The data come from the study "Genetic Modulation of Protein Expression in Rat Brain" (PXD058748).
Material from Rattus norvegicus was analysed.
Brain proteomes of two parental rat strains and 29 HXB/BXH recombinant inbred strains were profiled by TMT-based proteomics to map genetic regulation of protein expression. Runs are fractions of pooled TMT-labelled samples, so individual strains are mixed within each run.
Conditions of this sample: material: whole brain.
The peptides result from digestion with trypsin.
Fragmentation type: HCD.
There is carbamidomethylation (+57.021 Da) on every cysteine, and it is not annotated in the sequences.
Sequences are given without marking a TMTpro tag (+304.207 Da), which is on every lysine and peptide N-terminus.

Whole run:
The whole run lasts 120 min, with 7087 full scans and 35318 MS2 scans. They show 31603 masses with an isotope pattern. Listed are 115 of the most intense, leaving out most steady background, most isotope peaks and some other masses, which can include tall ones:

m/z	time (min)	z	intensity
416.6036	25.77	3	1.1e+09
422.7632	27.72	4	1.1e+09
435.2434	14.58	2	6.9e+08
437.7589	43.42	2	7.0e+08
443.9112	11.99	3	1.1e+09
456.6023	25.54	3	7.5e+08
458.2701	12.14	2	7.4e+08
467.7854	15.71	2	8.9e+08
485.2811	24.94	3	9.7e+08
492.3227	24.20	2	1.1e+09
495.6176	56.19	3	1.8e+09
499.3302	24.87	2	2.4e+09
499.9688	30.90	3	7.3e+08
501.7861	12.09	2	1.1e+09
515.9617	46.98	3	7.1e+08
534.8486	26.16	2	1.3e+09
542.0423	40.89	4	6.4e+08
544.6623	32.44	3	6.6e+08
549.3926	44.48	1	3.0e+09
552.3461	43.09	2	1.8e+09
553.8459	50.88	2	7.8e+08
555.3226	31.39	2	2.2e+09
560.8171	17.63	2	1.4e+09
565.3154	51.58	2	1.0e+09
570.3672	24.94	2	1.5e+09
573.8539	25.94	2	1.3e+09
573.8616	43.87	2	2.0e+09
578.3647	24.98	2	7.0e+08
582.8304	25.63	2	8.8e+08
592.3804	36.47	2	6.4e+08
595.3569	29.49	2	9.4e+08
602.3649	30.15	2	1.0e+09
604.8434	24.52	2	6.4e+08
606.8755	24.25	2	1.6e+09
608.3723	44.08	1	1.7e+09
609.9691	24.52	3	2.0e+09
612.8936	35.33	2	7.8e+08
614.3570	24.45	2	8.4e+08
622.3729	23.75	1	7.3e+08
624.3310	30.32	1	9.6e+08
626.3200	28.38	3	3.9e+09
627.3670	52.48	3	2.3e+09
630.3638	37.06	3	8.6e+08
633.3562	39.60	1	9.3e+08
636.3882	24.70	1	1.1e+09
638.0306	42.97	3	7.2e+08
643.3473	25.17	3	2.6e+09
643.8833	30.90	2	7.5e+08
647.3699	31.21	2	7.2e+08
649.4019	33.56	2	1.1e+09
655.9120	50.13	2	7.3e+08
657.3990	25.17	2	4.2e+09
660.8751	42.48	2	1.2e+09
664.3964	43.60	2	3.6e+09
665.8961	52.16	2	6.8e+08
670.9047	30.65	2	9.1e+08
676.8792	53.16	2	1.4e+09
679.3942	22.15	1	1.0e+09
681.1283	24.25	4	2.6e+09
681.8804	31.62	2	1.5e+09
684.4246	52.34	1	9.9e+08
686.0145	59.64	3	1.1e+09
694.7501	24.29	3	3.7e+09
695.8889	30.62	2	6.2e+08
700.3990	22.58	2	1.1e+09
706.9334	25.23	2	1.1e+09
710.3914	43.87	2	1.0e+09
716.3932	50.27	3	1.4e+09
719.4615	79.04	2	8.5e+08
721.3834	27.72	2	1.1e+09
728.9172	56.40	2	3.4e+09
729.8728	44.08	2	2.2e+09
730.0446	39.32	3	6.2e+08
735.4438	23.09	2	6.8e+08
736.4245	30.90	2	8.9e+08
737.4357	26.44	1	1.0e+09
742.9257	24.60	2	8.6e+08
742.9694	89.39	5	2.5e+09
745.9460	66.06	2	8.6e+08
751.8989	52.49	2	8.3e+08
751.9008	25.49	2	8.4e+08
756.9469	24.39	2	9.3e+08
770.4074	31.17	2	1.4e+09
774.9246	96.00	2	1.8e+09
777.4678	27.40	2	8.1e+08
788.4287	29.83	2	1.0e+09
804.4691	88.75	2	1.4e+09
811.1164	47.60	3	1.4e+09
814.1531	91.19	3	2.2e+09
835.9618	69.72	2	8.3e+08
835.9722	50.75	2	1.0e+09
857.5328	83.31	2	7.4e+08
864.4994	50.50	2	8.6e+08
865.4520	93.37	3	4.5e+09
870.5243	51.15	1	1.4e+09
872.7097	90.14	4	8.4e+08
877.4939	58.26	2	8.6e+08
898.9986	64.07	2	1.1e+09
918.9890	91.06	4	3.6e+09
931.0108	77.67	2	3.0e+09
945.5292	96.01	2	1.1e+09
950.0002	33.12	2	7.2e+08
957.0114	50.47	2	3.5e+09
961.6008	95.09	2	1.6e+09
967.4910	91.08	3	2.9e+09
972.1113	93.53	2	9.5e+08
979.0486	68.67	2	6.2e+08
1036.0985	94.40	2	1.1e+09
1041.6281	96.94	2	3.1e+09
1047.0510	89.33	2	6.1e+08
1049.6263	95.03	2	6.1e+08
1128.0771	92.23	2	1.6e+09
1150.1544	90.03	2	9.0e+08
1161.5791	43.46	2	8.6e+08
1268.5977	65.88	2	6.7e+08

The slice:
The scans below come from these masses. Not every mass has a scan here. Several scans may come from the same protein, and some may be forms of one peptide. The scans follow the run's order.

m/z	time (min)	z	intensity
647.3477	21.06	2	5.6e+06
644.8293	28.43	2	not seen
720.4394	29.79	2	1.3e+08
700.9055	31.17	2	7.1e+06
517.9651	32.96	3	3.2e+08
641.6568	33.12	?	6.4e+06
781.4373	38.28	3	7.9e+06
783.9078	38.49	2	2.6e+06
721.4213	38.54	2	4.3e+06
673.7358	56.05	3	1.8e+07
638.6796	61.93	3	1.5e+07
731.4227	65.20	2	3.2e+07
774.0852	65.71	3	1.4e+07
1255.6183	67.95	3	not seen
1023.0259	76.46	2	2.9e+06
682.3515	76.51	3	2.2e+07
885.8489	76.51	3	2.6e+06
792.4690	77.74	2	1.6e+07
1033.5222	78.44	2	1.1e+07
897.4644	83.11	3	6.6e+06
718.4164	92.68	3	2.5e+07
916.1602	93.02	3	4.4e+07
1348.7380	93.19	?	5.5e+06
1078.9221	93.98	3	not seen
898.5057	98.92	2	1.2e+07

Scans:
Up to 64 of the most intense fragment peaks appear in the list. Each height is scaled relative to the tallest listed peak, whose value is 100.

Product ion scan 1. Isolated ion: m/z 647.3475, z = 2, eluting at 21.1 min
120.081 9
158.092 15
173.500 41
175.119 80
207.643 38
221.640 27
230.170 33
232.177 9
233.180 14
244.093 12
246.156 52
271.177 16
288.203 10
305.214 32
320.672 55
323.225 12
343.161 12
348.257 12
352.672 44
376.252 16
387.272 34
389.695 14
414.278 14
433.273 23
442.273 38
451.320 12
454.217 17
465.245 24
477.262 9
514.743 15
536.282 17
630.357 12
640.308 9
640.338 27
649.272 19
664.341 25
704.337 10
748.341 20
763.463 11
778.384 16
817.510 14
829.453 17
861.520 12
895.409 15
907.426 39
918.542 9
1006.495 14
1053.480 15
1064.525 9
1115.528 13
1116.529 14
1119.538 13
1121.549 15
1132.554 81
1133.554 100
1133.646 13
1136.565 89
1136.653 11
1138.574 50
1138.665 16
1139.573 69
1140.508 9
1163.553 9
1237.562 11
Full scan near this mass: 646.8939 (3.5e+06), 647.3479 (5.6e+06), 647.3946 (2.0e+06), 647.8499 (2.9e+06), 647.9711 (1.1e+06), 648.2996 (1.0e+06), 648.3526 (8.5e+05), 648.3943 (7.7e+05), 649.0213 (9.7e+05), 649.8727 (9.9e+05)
Candidate peptides:
1. CAQNEVLR (confidence 0.99)
Source protein: Coiled-coil domain containing 136 (Ccdc136, D4AAR7)
Annotation: 158.09 is y1-17 | 175.12 is y1 | 271.18 is y2-17 | 288.20 is y2 | 305.21 is tag ion | 343.16 is internal-NEV | 387.27 is y3 | 465.25 is b1 | 536.28 is b2 | 630.36 is y5 | 664.34 is b3 | 778.38 is b4 | 829.45 is y7 | 907.43 is b5 | 1006.50 is b6

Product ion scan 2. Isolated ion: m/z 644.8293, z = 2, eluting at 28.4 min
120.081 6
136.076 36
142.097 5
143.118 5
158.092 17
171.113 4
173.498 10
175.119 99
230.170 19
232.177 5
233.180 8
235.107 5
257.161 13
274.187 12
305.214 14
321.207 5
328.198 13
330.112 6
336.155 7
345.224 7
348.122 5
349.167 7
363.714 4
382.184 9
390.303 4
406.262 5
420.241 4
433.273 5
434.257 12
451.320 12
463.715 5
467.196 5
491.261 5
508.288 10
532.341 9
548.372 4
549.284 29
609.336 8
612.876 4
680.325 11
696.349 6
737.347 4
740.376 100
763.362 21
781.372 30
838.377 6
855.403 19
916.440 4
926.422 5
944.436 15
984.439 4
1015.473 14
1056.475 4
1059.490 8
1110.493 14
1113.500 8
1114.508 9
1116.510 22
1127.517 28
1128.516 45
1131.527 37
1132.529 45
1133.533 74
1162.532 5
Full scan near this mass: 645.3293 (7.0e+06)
Candidate peptides:
1. EDMTYAVR (confidence 0.99)
Source protein: Serine/arginine-rich splicing factor 1 (Srsf1, A0A8I6GMR8)
Annotation: 136.08 is immonium Y | 143.12 is internal-AV-28 | 158.09 is y1-17 | 171.11 is internal-AV | 175.12 is y1 | 235.11 is internal-YA | 257.16 is y2-17 | 274.19 is y2 | 305.21 is tag ion | 328.20 is y3-17 | 330.11 is internal-DMT-18 | 336.16 is internal-TYA | 345.22 is y3 | 348.12 is internal-DMT | 406.26 is a1 | 434.26 is b1 | 467.20 is internal-MTYA | 491.26 is y4-17 | 508.29 is y4 | 549.28 is b2 | 609.34 is y5 | 680.33 is b3 | 740.38 is y6 | 763.36 is b4-18 | 781.37 is b4 | 838.38 is y7-17 | 855.40 is y7 | 916.44 is a5 | 926.42 is b5-18 | 944.44 is b5 | 1015.47 is b6

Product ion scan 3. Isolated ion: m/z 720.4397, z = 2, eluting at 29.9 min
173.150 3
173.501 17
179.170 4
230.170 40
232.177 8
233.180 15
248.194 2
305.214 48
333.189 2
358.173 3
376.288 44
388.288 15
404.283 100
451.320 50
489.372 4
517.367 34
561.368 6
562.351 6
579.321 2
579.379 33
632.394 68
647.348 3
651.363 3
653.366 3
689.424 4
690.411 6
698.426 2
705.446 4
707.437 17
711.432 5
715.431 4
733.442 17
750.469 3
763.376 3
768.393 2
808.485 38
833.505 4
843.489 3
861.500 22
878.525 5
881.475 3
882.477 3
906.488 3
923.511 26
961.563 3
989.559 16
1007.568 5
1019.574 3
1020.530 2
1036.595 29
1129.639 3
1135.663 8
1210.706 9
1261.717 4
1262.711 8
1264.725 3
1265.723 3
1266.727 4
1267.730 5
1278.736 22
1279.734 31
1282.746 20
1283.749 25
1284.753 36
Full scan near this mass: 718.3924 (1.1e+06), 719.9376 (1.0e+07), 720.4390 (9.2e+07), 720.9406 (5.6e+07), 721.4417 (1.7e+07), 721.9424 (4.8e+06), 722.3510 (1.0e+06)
Candidate peptides:
1. VIDTQQK (confidence 0.99)
Source protein: Prefoldin subunit 1 (Pfdn1, A0A8I6A4I0)
Annotation: 305.21 is tag ion | 358.17 is internal-TQQ | 376.29 is a1 | 404.28 is b1 | 451.32 is y1 | 489.37 is a2 | 517.37 is b2 | 561.37 is y2-18 | 562.35 is y2-17 | 579.38 is y2 | 632.39 is b3 | 689.42 is y3-18 | 690.41 is y3-17 | 705.45 is a4 | 707.44 is y3 | 711.43 is parent-18(2+) | 715.43 is b4-18 | 733.44 is b4 | 808.49 is y4 | 833.51 is a5 | 843.49 is b5-18 | 861.50 is b5 | 906.49 is y5-17 | 923.51 is y5 | 961.56 is a6 | 989.56 is b6 | 1019.57 is y6-17 | 1036.60 is y6

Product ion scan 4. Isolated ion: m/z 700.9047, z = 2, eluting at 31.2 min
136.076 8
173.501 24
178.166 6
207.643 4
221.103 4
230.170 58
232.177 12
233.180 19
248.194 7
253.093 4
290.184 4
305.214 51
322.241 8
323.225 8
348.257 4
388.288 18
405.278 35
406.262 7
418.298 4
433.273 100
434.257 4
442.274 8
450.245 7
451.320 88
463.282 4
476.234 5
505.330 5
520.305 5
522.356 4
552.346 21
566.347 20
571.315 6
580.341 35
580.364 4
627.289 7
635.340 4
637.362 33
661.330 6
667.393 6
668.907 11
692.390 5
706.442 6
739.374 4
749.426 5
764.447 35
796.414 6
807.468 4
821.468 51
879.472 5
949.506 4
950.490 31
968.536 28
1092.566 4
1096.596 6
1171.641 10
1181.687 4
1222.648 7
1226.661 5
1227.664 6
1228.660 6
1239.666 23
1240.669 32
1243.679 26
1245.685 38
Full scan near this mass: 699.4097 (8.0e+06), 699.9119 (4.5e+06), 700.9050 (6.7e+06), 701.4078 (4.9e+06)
Candidate peptides:
1. QFGPTDK (confidence 0.95)
Source protein: Acyl-coenzyme A oxidase (Acox3, A0A8I6AGJ0)
Annotation: 305.21 is tag ion | 405.28 is a1 | 433.27 is b1 | 451.32 is y1 | 552.35 is a2 | 566.35 is y2 | 580.34 is b2 | 637.36 is b3 | 667.39 is y3 | 692.39 is parent-17(2+) | 764.45 is y4 | 821.47 is y5 | 950.49 is b6 | 968.54 is y6

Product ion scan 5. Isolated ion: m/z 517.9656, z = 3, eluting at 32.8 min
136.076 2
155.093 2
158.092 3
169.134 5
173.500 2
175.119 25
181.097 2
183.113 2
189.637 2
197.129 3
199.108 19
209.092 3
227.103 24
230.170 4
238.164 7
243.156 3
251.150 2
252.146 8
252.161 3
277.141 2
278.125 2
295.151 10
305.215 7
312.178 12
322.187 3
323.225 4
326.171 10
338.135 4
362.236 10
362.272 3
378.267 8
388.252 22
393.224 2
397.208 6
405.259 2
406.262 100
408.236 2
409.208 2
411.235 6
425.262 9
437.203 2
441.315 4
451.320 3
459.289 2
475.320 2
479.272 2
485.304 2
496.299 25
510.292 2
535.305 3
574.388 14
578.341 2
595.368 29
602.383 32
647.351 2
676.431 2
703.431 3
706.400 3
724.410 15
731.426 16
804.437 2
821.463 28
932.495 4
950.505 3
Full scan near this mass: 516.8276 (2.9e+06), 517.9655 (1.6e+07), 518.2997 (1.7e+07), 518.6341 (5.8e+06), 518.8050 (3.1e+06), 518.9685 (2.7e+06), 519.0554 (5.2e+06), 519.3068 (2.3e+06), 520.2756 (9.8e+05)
Candidate peptides:
1. TPVEPEVAIHR (confidence 0.99)
Source protein: Small ribosomal subunit protein uS10 (Rps20, P60868)
Annotation: 158.09 is y1-17 | 169.13 is internal-PV-28 | 175.12 is y1 | 197.13 is internal-PV | 199.11 is internal-EP-28 | 209.09 is internal-EP-18 | 227.10 is internal-EP | 251.15 is internal-IH | 295.15 is y2-17 | 305.22 is tag ion | 312.18 is y2 | 322.19 is internal-AIH | 326.17 is internal-PVE | 378.27 is a1 | 397.21 is internal-PEVA | 406.26 is b1 | 408.24 is y3-17 | 411.24 is y7(2+) | 425.26 is y3 | 475.32 is a2 | 479.27 is y4-17 | 485.30 is b2-18 | 496.30 is y4 | 510.29 is internal-PEVAI | 574.39 is a3 | 578.34 is y5-17 | 595.37 is y5 | 602.38 is b3 | 647.35 is internal-PEVAIH | 703.43 is a4 | 706.40 is y6-18 | 724.41 is y6 | 731.43 is b4 | 804.44 is y7-17 | 821.46 is y7 | 932.50 is y8-18 | 950.51 is y8

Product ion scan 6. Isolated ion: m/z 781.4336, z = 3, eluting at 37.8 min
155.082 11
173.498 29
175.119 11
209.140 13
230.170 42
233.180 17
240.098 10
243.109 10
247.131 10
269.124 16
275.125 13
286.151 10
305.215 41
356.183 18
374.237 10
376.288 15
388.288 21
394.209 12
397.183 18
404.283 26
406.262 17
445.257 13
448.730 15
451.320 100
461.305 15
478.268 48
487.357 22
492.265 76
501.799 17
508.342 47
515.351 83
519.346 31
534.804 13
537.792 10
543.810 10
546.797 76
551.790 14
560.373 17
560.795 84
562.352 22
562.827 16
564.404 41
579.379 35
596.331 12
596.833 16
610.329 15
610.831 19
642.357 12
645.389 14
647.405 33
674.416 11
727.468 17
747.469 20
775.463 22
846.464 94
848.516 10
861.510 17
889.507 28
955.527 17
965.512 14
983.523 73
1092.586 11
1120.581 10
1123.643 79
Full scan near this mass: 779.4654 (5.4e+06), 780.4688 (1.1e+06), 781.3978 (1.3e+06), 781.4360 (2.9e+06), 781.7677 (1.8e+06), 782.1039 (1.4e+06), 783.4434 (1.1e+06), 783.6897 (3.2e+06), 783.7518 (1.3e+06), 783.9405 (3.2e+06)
Candidate peptides:
1. VGVNGDHHVPGNQYLK (confidence 0.99)
Source protein: Phospholipid phosphatase-related protein type 4 (Plppr4, Q7TMB7)
Annotation: 155.08 is internal-PG | 243.11 is internal-NQ | 247.13 is internal-HH-28 | 269.12 is internal-PGN | 275.13 is internal-HH | 305.22 is tag ion | 376.29 is a1 | 397.18 is internal-PGNQ | 404.28 is b1 | 451.32 is y1 | 461.31 is b2 | 492.27 is b7(2+) | 551.79 is b8-18(2+) | 560.37 is b3 | 560.80 is b8(2+) | 564.40 is y2 | 610.33 is b9(2+) | 610.83 is b9(2+)+i | 674.42 is b4 | 727.47 is y3 | 846.46 is b6 | 955.53 is a7 | 965.51 is b7-18 | 983.52 is b7 | 1092.59 is a8 | 1120.58 is b8 | 1123.64 is y7

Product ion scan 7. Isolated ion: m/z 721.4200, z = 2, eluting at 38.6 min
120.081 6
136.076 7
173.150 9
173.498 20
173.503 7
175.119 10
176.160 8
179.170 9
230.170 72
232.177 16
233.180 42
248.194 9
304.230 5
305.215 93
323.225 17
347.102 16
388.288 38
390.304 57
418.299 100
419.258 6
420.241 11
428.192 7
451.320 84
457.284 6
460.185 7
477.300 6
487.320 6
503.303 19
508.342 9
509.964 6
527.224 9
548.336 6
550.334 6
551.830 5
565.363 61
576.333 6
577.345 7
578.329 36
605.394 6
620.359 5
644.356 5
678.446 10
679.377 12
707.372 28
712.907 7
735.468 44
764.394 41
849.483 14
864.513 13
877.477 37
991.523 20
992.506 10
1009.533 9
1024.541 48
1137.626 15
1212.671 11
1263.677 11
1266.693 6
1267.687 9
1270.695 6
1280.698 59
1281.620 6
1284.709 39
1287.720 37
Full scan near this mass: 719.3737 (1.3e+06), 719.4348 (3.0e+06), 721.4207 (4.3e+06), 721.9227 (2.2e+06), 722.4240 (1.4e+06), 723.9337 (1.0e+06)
Candidate peptides:
1. ICEGINK (confidence 0.90)
Source protein: TNF alpha induced protein 8 like 3 (Tnfaip8l3, F1LX20)
Annotation: 305.22 is tag ion | 347.10 is internal-CEG | 390.30 is a1 | 418.30 is b1 | 451.32 is y1 | 460.19 is internal-CEGI | 548.34 is y2-17 | 550.33 is a2 | 565.36 is y2 | 578.33 is b2 | 678.45 is y3 | 679.38 is a3 | 707.37 is b3 | 712.91 is parent-17(2+) | 735.47 is y4 | 764.39 is b4 | 849.48 is a5 | 864.51 is y5 | 877.48 is b5 | 991.52 is b6 | 1024.54 is y6

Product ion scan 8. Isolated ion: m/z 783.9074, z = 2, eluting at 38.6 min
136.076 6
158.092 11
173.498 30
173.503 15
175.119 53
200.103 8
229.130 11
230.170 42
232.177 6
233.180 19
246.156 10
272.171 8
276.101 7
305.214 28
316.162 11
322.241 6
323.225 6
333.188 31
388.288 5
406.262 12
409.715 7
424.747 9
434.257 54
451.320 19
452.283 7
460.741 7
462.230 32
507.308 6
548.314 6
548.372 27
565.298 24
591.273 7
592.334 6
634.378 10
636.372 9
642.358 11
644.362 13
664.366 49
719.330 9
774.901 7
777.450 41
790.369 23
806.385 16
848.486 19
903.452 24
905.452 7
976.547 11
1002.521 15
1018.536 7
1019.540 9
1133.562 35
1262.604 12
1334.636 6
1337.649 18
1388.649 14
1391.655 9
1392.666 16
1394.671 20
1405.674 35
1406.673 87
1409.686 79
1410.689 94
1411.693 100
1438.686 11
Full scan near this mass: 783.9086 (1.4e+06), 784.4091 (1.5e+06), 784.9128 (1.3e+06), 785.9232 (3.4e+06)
Candidate peptides:
1. EMVLAQEESAR (confidence 0.99)
Source protein: ELKS/RAB6-interacting/CAST family member 1 (Erc1, A0A8I6GKZ4)
Annotation: 158.09 is y1-17 | 175.12 is y1 | 229.13 is y2-17 | 246.16 is y2 | 305.21 is tag ion | 316.16 is y3-17 | 333.19 is y3 | 406.26 is a1 | 434.26 is b1 | 462.23 is y4 | 565.30 is b2 | 591.27 is y5 | 636.37 is a3 | 664.37 is b3 | 719.33 is y6 | 774.90 is parent-18(2+) | 777.45 is b4 | 790.37 is y7 | 848.49 is b5 | 903.45 is y8 | 976.55 is b6 | 1002.52 is y9 | 1133.56 is y10

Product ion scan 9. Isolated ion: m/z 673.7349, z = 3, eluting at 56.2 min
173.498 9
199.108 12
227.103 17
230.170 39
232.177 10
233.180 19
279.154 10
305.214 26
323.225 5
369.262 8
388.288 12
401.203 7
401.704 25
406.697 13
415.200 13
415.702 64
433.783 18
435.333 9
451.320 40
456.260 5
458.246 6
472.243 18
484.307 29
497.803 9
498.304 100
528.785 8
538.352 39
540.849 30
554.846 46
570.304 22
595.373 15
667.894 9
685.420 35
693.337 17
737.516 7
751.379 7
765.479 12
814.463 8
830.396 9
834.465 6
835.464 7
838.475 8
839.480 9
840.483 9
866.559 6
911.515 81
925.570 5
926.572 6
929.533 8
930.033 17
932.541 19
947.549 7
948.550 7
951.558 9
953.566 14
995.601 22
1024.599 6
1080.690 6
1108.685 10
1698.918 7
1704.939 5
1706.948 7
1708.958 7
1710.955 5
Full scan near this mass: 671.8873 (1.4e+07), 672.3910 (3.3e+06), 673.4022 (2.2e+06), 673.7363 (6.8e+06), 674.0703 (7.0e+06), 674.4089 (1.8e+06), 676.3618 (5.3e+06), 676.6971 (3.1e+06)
Candidate peptides:
1. KEEIPEFSK (confidence 0.99)
Source protein: NADPH--cytochrome P450 reductase (Por, P00388)
Annotation: 199.11 is internal-PE-28 | 227.10 is internal-PE | 305.21 is tag ion | 369.26 is b1(2+) | 433.78 is b2(2+) | 451.32 is y1 | 456.26 is y5(2+) | 498.30 is b3(2+) | 538.35 is y2 | 554.85 is b4(2+) | 667.89 is b6(2+) | 685.42 is y3 | 737.52 is b1 | 814.46 is y4 | 866.56 is b2 | 911.52 is y5 | 995.60 is b3 | 1024.60 is y6 | 1080.69 is a4 | 1108.69 is b4
Looks chimeric with: EDGSHILTVGIGSK (3+), giving 595.37 is y3 | 693.34 is b4 | 765.48 is y5 | 830.40 is b5

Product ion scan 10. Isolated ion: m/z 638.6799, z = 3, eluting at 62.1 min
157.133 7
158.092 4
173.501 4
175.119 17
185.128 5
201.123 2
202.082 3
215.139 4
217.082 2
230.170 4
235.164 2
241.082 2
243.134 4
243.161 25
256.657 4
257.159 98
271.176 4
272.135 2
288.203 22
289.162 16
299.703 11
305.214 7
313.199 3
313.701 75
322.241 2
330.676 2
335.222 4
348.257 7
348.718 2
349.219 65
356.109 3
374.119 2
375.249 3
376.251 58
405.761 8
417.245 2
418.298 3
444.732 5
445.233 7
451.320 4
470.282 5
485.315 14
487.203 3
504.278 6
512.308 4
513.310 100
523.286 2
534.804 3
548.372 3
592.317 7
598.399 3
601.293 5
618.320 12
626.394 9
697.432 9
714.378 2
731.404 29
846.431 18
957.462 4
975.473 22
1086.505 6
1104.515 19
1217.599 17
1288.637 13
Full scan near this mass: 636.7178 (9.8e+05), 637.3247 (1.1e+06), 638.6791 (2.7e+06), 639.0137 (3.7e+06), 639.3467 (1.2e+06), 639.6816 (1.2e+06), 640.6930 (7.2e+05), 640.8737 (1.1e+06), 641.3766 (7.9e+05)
Candidate peptides:
1. AHLALEEDLNSEIR (confidence 0.99)
Source protein: Transcriptional regulator ATRX (Atrx, A0A8I6GFB1)
Annotation: 157.13 is internal-LA-28 | 158.09 is y1-17 | 175.12 is y1 | 185.13 is internal-LA | 202.08 is internal-NS | 215.14 is internal-LE-28 | 217.08 is internal-SE | 243.13 is internal-LE | 257.16 is b2(2+) | 271.18 is y2-17 | 288.20 is y2 | 305.21 is tag ion | 313.70 is b3(2+) | 348.26 is a1 | 349.22 is b4(2+) | 356.11 is internal-EED-18 | 374.12 is internal-EED | 376.25 is b1 | 405.76 is b5(2+) | 417.25 is y3 | 470.28 is b6(2+) | 485.32 is a2 | 487.20 is internal-LEED | 504.28 is y4 | 513.31 is b2 | 534.80 is b7(2+) | 592.32 is b8(2+) | 598.40 is a3 | 601.29 is y5-17 | 618.32 is y5 | 626.39 is b3 | 697.43 is b4 | 714.38 is y6-17 | 731.40 is y6 | 846.43 is y7 | 957.46 is y8-18 | 975.47 is y8 | 1086.51 is y9-18 | 1104.52 is y9 | 1217.60 is y10 | 1288.64 is y11

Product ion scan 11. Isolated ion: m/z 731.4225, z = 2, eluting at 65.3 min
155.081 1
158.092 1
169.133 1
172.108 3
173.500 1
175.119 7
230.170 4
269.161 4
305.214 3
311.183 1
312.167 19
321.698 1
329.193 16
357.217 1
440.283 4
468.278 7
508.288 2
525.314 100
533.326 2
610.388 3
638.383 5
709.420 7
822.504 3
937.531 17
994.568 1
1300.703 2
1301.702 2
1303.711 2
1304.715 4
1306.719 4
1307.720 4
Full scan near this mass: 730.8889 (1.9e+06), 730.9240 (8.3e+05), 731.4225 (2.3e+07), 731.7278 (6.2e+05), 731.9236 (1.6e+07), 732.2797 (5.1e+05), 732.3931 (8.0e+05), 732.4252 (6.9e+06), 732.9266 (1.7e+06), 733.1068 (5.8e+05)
Candidate peptides:
1. YGLALDPVPGR (confidence 0.98)
Source protein: Protein bassoon (Bsn, O88778)
Annotation: 155.08 is internal-PG | 158.09 is y1-17 | 175.12 is y1 | 305.21 is tag ion | 311.18 is y3-18 | 312.17 is y3-17 | 329.19 is y3 | 440.28 is a1 | 468.28 is b1 | 508.29 is y5-17 | 525.31 is y5 | 610.39 is a3 | 638.38 is b3 | 709.42 is b4 | 822.50 is b5 | 937.53 is b6 | 994.57 is y10

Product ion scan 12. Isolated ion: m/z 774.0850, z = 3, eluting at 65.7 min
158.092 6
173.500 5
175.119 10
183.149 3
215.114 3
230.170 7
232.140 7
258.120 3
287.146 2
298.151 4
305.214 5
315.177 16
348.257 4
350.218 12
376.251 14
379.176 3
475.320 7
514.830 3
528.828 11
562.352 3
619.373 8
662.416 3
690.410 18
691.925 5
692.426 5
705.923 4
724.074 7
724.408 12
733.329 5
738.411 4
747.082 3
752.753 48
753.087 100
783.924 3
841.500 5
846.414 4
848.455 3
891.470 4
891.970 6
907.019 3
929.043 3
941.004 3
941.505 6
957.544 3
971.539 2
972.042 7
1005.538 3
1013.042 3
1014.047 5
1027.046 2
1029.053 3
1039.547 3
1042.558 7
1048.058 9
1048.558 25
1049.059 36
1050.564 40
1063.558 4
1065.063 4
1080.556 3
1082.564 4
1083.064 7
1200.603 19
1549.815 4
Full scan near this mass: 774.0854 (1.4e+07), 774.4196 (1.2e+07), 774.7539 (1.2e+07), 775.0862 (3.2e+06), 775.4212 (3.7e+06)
Candidate peptides:
1. AVSGAPLRPGTVLGTMEM(ox)GR (confidence 0.98)
Source protein: Aflatoxin B1 aldehyde reductase member 2 (Akr7a2, Q8CG45)
Annotation: 158.09 is y1-17 | 175.12 is y1 | 215.11 is y2-17 | 232.14 is y2 | 305.21 is tag ion | 315.18 is y3-64 | 348.26 is a1 | 376.25 is b1 | 379.18 is y3 | 475.32 is b2 | 528.83 is b8(2+) | 562.35 is b3 | 619.37 is b4 | 662.42 is a5 | 690.41 is b5 | 705.92 is b12(2+) | 733.33 is y7-64 | 752.75 is parent-64(3+) | 753.09 is parent-64(3+)+i | 841.50 is b15(2+) | 846.41 is y8-64 | 907.02 is b16(2+) | 971.54 is b17(2+) | 1065.06 is b19-17(2+) | 1200.60 is y12-64

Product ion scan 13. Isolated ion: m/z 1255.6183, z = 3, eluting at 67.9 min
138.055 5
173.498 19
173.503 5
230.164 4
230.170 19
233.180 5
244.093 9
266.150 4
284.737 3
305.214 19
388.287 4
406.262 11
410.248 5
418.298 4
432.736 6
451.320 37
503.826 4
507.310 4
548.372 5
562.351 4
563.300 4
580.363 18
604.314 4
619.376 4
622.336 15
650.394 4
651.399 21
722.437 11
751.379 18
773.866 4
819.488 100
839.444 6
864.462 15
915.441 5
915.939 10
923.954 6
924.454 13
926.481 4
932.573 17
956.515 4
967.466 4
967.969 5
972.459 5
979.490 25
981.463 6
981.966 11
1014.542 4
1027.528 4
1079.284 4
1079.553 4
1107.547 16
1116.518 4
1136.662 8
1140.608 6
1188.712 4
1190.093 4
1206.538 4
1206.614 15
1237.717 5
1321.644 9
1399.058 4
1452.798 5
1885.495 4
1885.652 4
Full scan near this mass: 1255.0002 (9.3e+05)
Candidate peptides:
1. TTDELDQVDQNEM(ox)VSASESQTGFLPAAEK (confidence 0.99)
Source protein: High affinity cationic amino acid transporter 1 (Slc7a1, P30823)
Annotation: 244.09 is internal-DQ | 305.21 is tag ion | 406.26 is b1 | 410.25 is y5(2+) | 451.32 is y1 | 507.31 is b2 | 562.35 is y2-18 | 580.36 is y2 | 622.34 is b3 | 651.40 is y3 | 722.44 is y4 | 751.38 is b4 | 819.49 is y5 | 864.46 is b5 | 932.57 is y6 | 979.49 is b6 | 1079.55 is a7 | 1107.55 is b7 | 1136.66 is y8 | 1206.61 is b8 | 1237.72 is y9 | 1321.64 is b9 | 1452.80 is y11

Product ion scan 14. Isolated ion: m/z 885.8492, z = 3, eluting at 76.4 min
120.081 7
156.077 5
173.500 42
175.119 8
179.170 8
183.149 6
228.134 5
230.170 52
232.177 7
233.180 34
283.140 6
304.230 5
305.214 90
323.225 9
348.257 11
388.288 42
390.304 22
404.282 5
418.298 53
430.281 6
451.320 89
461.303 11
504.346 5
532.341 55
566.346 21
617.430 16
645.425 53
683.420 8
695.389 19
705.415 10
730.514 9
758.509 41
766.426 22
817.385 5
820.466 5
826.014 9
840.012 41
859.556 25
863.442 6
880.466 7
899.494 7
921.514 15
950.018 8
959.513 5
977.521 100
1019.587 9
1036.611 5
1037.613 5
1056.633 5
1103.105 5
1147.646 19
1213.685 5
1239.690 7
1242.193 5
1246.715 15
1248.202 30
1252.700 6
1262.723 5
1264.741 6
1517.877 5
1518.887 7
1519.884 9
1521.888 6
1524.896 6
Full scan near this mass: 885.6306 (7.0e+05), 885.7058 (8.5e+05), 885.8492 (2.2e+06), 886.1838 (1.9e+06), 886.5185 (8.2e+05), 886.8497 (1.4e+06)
Candidate peptides:
1. LNLLTCQVKPNAEDK (confidence 0.99)
Source protein: Arf-GAP with SH3 domain, ANK repeat and PH domain-containing protein 1 (Asap1, Q1AAU6)
Annotation: 228.13 is internal-NL | 283.14 is internal-PNA | 305.21 is tag ion | 390.30 is a1 | 418.30 is b1 | 451.32 is y1 | 504.35 is a2 | 532.34 is b2 | 566.35 is y2 | 617.43 is a3 | 645.43 is b3 | 695.39 is y3 | 705.42 is y7(2+) | 730.51 is a4 | 758.51 is b4 | 766.43 is y4 | 820.47 is internal-CQVK | 840.01 is b9(2+) | 859.56 is b5 | 863.44 is y5-17 | 880.47 is y5 | 959.51 is y6-18 | 977.52 is y6 | 1019.59 is b6 | 1103.11 is b14(2+) | 1147.65 is b7 | 1246.72 is b8

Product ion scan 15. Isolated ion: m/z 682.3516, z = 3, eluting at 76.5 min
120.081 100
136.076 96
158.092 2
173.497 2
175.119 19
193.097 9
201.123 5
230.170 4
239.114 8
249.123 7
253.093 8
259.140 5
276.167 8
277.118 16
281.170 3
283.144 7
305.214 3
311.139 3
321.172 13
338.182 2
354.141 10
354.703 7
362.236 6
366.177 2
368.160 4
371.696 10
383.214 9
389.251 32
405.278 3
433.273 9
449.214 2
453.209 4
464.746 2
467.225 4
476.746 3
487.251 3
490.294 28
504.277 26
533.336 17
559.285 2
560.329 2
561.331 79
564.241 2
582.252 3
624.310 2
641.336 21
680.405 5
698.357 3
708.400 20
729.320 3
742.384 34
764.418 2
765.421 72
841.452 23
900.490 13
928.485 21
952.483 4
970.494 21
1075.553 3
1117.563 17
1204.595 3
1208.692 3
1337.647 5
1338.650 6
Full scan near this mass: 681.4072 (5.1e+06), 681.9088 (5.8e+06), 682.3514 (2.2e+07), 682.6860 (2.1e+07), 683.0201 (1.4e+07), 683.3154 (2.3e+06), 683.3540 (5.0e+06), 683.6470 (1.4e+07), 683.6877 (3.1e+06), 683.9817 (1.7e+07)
Candidate peptides:
1. GAGAFGYFEVTHDITR (confidence 0.99)
Source protein: Catalase (Cat, P04762)
Annotation: 120.08 is immonium F | 136.08 is immonium Y | 158.09 is y1-17 | 175.12 is y1 | 201.12 is internal-VT | 239.11 is internal-TH | 249.12 is internal-FE-28 | 253.09 is internal-HD | 259.14 is y2-17 | 276.17 is y2 | 277.12 is internal-FE | 283.14 is internal-YF-28 | 305.21 is tag ion | 311.14 is internal-YF | 321.17 is y5(2+) | 338.18 is internal-VTH | 354.14 is internal-THD | 362.24 is b1 | 366.18 is internal-HDI | 368.16 is internal-FGY | 371.70 is y6(2+) | 389.25 is y3 | 405.28 is a2 | 433.27 is b2 | 453.21 is internal-VTHD | 467.23 is internal-EVTH | 476.75 is y8-18(2+) | 487.25 is y4-17 | 490.29 is b3 | 504.28 is y4 | 533.34 is a4 | 559.29 is y9(2+) | 561.33 is b4 | 624.31 is y5-17 | 641.34 is y5 | 680.41 is a5 | 708.40 is b5 | 742.38 is y6 | 765.42 is b6 | 841.45 is y7 | 900.49 is a7 | 928.49 is b7 | 952.48 is y8-18 | 970.49 is y8 | 1075.55 is b8 | 1117.56 is y9 | 1204.60 is b9 | 1337.65 is y11 | 1338.65 is y11+i

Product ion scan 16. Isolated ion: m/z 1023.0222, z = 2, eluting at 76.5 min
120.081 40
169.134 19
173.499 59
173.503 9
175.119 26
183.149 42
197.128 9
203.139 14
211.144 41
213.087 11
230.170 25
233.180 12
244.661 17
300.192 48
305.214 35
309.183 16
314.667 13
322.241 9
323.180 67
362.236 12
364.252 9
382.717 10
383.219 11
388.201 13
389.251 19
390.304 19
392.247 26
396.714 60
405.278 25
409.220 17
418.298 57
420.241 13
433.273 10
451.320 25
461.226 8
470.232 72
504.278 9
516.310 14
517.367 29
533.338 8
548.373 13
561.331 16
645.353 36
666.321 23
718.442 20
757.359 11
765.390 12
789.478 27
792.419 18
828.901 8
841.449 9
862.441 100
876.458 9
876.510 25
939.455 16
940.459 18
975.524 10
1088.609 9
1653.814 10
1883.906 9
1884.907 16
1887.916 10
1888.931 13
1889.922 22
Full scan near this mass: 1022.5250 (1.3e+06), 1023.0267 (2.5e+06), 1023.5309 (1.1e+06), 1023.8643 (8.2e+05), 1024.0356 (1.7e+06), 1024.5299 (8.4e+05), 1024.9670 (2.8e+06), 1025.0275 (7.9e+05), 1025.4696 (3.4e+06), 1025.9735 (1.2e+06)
The same neutral mass as scan 15, at another charge and at about the same time. Shared peaks include scan 15's b1, b2, b4, y1, y3, y4 and y7.
Candidate peptides:
1. GAGAFGYFEVTHDITR (confidence 0.90)
Source protein: Catalase (Cat, P04762)
Annotation: 120.08 is immonium F | 175.12 is y1 | 305.21 is tag ion | 362.24 is b1 | 389.25 is y3 | 405.28 is a2 | 433.27 is b2 | 504.28 is y4 | 533.34 is a4 | 561.33 is b4 | 828.90 is b13(2+) | 841.45 is y7

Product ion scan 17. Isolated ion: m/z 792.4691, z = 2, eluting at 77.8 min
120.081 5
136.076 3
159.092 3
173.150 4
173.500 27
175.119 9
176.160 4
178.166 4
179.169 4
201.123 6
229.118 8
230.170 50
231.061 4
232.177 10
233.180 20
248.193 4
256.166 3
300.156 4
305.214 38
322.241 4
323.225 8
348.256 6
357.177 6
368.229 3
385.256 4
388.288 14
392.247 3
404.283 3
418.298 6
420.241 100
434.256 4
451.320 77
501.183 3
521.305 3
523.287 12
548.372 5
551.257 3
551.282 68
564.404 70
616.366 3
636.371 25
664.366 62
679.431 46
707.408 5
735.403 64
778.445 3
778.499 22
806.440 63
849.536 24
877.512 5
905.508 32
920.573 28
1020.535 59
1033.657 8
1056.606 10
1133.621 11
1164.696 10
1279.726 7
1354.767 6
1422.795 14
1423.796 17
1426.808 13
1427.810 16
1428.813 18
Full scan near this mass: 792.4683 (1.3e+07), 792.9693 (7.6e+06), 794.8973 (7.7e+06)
Candidate peptides:
1. DMIAAVDLK (confidence 0.99)
Source protein: Rho guanine nucleotide exchange factor 28 (Arhgef28, P0C6P5)
Annotation: 201.12 is internal-DL-28 | 229.12 is internal-DL | 256.17 is internal-IAA | 305.21 is tag ion | 357.18 is internal-AAVD | 392.25 is a1 | 420.24 is b1 | 451.32 is y1 | 523.29 is a2 | 551.28 is b2 | 564.40 is y2 | 636.37 is a3 | 664.37 is b3 | 679.43 is y3 | 707.41 is a4 | 735.40 is b4 | 778.45 is a5 | 778.50 is y4 | 806.44 is b5 | 849.54 is y5 | 877.51 is a6 | 905.51 is b6 | 920.57 is y6 | 1020.54 is b7 | 1033.66 is y7 | 1133.62 is b8 | 1164.70 is y8

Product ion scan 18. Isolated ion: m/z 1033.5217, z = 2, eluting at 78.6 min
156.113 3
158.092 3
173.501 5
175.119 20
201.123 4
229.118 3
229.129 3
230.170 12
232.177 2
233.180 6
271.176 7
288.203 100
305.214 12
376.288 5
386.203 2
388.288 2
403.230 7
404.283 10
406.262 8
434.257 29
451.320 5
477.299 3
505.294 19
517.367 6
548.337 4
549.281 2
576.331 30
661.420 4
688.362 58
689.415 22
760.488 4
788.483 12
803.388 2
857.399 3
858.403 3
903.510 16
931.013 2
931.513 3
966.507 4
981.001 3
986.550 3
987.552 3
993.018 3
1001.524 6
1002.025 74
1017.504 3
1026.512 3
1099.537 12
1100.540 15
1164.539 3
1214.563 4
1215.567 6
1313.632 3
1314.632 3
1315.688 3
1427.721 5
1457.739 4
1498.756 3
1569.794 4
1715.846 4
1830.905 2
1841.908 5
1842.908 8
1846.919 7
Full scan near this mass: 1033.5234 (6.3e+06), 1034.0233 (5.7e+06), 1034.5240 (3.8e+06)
Candidate peptides:
1. EAALVDM(ox)VNDGVEDLR (confidence 0.99)
Source protein: Glutathione S-transferase P (Gstp1, P04906)
Annotation: 158.09 is y1-17 | 175.12 is y1 | 201.12 is internal-VE-28 | 229.12 is internal-VE | 271.18 is y2-17 | 288.20 is y2 | 305.21 is tag ion | 386.20 is y3-17 | 403.23 is y3 | 406.26 is a1 | 434.26 is b1 | 477.30 is a2 | 505.29 is b2 | 548.34 is a3 | 576.33 is b3 | 661.42 is a4 | 688.36 is y6 | 689.42 is b4 | 760.49 is a5 | 788.48 is b5 | 803.39 is y7 | 903.51 is b6 | 986.55 is b7-64 | 987.55 is b7-64+i | 1001.52 is parent-64(2+) | 1099.54 is y10-64 | 1100.54 is y10-64+i | 1214.56 is y11-64 | 1215.57 is y11-64+i | 1313.63 is y12-64 | 1314.63 is y12-64+i

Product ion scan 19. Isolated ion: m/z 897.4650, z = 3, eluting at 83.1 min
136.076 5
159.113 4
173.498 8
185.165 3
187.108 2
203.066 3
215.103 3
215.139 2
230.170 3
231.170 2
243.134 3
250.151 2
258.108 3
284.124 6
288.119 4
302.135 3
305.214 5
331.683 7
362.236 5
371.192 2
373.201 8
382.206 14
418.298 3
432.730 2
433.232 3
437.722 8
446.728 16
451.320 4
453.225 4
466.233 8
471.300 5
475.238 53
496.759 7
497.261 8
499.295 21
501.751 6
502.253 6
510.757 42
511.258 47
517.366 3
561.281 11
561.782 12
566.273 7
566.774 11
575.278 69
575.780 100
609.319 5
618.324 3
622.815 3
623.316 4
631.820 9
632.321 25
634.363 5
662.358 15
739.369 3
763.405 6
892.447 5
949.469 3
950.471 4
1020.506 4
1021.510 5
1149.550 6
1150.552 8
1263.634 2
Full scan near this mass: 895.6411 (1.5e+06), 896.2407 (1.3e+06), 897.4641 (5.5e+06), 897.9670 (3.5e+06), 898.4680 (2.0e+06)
Candidate peptides:
1. TDADQQVSILAVPAEEPGSFGVR (confidence 0.60)
2. SGHEIWEEFSMSFTPAVK (confidence 0.10)
Source protein: Rab proteins geranylgeranyltransferase component A 1 (Chm, P37727), if the peptide is right
Annotation (first sequence): 305.21 is tag ion | 622.82 is y12(2+) | 623.32 is y12(2+)+i | 1149.55 is b8 | 1150.55 is b8+i

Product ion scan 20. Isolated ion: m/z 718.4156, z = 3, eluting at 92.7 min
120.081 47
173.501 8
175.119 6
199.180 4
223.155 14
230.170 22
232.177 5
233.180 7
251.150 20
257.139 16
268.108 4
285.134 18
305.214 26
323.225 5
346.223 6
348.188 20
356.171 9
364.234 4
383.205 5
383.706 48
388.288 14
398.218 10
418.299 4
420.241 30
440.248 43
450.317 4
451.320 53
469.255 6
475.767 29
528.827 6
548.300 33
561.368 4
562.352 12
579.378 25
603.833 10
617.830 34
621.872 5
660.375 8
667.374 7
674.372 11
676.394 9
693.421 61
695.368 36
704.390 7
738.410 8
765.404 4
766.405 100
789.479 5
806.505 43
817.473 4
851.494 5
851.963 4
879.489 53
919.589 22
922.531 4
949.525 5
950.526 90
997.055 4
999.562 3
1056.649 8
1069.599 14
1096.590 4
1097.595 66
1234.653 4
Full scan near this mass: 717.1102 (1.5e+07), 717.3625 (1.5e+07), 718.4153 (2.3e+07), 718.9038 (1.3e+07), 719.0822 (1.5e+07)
Candidate peptides:
1. DQFALAFHLINQK (confidence 0.99)
Source protein: Epidermal growth factor receptor pathway substrate 15 (Eps15, A0A8I5YC99)
Annotation: 120.08 is immonium F | 223.16 is internal-HL-28 | 251.15 is internal-HL | 257.14 is internal-FH-28 | 285.13 is internal-FH | 305.21 is tag ion | 356.17 is internal-AFH | 364.23 is internal-HLI | 398.22 is internal-FHL | 420.24 is b1 | 451.32 is y1 | 469.26 is internal-LAFH | 528.83 is y6(2+) | 548.30 is b2 | 561.37 is y2-18 | 562.35 is y2-17 | 579.38 is y2 | 617.83 is b8(2+) | 667.37 is a3 | 674.37 is b9(2+) | 676.39 is y3-17 | 693.42 is y3 | 695.37 is b3 | 738.41 is a4 | 766.41 is b4 | 789.48 is y4-17 | 806.51 is y4 | 851.49 is a5 | 851.96 is b12(2+) | 879.49 is b5 | 919.59 is y5 | 922.53 is a6 | 950.53 is b6 | 1056.65 is y6 | 1069.60 is a7 | 1097.60 is b7 | 1234.65 is b8

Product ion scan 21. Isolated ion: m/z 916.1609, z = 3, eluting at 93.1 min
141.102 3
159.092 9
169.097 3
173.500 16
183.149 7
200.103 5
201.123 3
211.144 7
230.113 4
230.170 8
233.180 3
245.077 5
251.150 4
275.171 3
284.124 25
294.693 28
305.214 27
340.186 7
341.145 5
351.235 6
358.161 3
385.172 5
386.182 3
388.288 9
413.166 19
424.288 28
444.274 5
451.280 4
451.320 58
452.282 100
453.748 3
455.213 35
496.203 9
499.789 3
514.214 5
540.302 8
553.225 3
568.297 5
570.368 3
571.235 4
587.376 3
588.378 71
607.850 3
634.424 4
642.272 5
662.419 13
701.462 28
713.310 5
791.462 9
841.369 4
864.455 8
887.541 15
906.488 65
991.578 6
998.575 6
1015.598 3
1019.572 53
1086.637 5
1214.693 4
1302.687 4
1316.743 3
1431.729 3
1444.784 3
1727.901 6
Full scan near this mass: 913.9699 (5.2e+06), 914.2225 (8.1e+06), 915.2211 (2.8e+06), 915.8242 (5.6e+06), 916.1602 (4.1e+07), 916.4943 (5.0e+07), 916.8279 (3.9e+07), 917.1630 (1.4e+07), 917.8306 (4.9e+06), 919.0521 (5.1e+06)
Candidate peptides:
1. FPLEDIPADETGAAQWLHK (confidence 0.99)
Source protein: 1-acylglycerol-3-phosphate O-acyltransferase 3 (Predicted), isoform CRA_b (Agpat3, A6JK33)
Annotation: 141.10 is internal-PA-28 | 159.09 is immonium W | 169.10 is internal-PA | 183.15 is internal-PL-28 | 200.10 is internal-AQ | 211.14 is internal-PL | 230.11 is internal-TGA | 245.08 is internal-ED | 251.15 is internal-LH | 284.12 is internal-PAD | 294.69 is y2(2+) | 305.21 is tag ion | 340.19 is internal-PLE | 351.24 is y3(2+) | 358.16 is internal-LED | 386.18 is internal-AQW | 413.17 is internal-PADE | 424.29 is a1 | 444.27 is y4(2+) | 451.32 is y1 | 452.28 is b1 | 455.21 is internal-PLED | 499.79 is y5-17(2+) | 514.21 is internal-PADET | 568.30 is internal-PLEDI | 570.37 is y2-18 | 571.24 is internal-PADETG | 588.38 is y2 | 607.85 is y8(2+) | 634.42 is a3 | 662.42 is b3 | 701.46 is y3 | 791.46 is b4 | 864.46 is y13(2+) | 887.54 is y4 | 906.49 is b5 | 991.58 is a6 | 998.58 is y5-17 | 1015.60 is y5 | 1019.57 is b6 | 1086.64 is y6 | 1214.69 is y8 | 1302.69 is b9 | 1431.73 is b10 | 1444.78 is y10 | 1727.90 is y13

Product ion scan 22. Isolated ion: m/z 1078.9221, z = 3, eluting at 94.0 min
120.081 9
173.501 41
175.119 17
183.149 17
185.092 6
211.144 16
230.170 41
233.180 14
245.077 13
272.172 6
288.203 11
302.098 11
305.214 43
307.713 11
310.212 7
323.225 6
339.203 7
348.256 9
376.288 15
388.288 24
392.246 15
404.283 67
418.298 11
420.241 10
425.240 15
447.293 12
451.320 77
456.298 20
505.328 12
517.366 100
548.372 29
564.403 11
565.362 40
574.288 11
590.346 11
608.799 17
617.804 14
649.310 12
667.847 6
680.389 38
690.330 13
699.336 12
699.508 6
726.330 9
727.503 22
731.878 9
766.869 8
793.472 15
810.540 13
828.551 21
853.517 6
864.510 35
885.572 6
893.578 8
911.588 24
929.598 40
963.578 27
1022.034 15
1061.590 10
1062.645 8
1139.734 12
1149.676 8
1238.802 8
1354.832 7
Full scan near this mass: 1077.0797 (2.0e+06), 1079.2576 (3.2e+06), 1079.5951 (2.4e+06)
Candidate peptides:
1. VLPLTTPLVDGEDESSGASVVAIDNK (confidence 0.99)
Source protein: TSC22 domain family protein 1 (Tsc22d1, P62501)
Annotation: 183.15 is internal-LP-28 | 211.14 is internal-LP | 245.08 is internal-ED | 302.10 is internal-DGE | 305.21 is tag ion | 310.21 is internal-PLV | 376.29 is a1 | 404.28 is b1 | 425.24 is internal-PLVD | 451.32 is y1 | 517.37 is b2 | 565.36 is y2 | 680.39 is y3 | 699.51 is a4 | 727.50 is b4 | 793.47 is y4 | 810.54 is b5-18 | 828.55 is b5 | 864.51 is y5 | 911.59 is b6-18 | 929.60 is b6 | 963.58 is y6 | 1062.65 is y7 | 1139.73 is b8 | 1149.68 is y8 | 1238.80 is b9

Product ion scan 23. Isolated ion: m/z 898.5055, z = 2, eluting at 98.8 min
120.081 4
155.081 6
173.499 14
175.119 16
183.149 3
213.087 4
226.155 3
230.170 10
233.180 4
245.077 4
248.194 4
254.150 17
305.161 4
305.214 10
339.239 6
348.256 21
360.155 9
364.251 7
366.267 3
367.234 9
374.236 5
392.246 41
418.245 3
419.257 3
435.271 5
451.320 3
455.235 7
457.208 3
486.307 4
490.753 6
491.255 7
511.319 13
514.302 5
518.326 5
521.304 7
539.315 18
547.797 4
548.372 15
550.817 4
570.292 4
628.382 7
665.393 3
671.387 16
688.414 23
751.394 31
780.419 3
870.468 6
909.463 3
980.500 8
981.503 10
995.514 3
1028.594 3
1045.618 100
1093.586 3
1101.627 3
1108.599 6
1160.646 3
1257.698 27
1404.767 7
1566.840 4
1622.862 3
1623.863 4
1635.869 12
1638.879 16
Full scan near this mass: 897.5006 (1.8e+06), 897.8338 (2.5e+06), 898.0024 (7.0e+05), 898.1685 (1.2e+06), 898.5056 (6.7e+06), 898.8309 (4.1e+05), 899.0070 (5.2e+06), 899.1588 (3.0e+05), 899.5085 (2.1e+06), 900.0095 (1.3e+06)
Candidate peptides:
1. SFPDFPIPGVLFR (confidence 0.98)
Source protein: Adenine phosphoribosyltransferase (Aprt, P36972)
Annotation: 120.08 is immonium F | 155.08 is internal-PG | 175.12 is y1 | 213.09 is internal-PD | 254.15 is internal-PGV | 305.16 is y2-17 | 305.21 is tag ion | 360.16 is internal-FPD | 364.25 is a1 | 367.23 is internal-IPGV | 392.25 is b1 | 418.25 is y3-17 | 435.27 is y3 | 457.21 is internal-PDFP | 511.32 is a2 | 514.30 is internal-PGVLF | 521.30 is b2-18 | 539.32 is b2 | 570.29 is internal-PDFPI | 671.39 is y6-17 | 688.41 is y6 | 751.39 is b4 | 995.51 is b6 | 1028.59 is y9-17 | 1045.62 is y9 | 1108.60 is b7 | 1160.65 is y10 | 1257.70 is y11 | 1404.77 is y12
Looks chimeric with: NVFDEAILAALEPPETQPK (3+), giving 451.32 is y1 | 518.33 is b2 | 548.37 is y2 | 665.39 is b3 | 780.42 is b4 | 909.46 is b5 | 980.50 is b6 | 1093.59 is b7

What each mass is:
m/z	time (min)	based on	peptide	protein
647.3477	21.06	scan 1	CAQNEVLR	Ccdc136
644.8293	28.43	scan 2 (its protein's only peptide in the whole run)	EDMTYAVR	Srsf1 (rests on one peptide)
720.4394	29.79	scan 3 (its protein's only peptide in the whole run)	VIDTQQK	Pfdn1 (rests on one peptide)
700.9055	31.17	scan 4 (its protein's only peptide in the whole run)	QFGPTDK	Acox3 (rests on one peptide)
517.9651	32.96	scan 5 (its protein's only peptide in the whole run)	TPVEPEVAIHR	Rps20 (rests on one peptide)
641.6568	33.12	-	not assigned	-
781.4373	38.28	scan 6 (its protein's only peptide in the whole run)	VGVNGDHHVPGNQYLK	Plppr4 (rests on one peptide)
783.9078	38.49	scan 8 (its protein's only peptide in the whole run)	EMVLAQEESAR	Erc1 (rests on one peptide)
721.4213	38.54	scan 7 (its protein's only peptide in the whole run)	ICEGINK	Tnfaip8l3 (rests on one peptide)
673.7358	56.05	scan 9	KEEIPEFSK	Por
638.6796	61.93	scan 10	AHLALEEDLNSEIR	Atrx
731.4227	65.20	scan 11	YGLALDPVPGR	Bsn
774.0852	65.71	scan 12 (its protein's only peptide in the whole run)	AVSGAPLRPGTVLGTMEM(ox)GR	Akr7a2 (rests on one peptide)
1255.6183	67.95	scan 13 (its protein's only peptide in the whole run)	TTDELDQVDQNEM(ox)VSASESQTGFLPAAEK	Slc7a1 (rests on one peptide)
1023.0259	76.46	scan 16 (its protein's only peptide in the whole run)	GAGAFGYFEVTHDITR	Cat (rests on one peptide)
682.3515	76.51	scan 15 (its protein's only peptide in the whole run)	GAGAFGYFEVTHDITR	Cat (rests on one peptide)
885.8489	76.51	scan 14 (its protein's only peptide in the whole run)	LNLLTCQVKPNAEDK	Asap1 (rests on one peptide)
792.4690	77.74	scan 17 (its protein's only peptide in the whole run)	DMIAAVDLK	Arhgef28 (rests on one peptide)
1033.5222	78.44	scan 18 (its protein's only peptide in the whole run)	EAALVDM(ox)VNDGVEDLR	Gstp1 (rests on one peptide)
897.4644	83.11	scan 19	TDADQQVSILAVPAEEPGSFGVR (uncertain)	Chm, if the peptide is right
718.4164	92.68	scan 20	DQFALAFHLINQK	Eps15
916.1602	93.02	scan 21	FPLEDIPADETGAAQWLHK	Agpat3
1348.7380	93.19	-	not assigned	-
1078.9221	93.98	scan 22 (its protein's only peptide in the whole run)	VLPLTTPLVDGEDESSGASVVAIDNK	Tsc22d1 (rests on one peptide)
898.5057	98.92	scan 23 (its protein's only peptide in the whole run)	SFPDFPIPGVLFR	Aprt (rests on one peptide)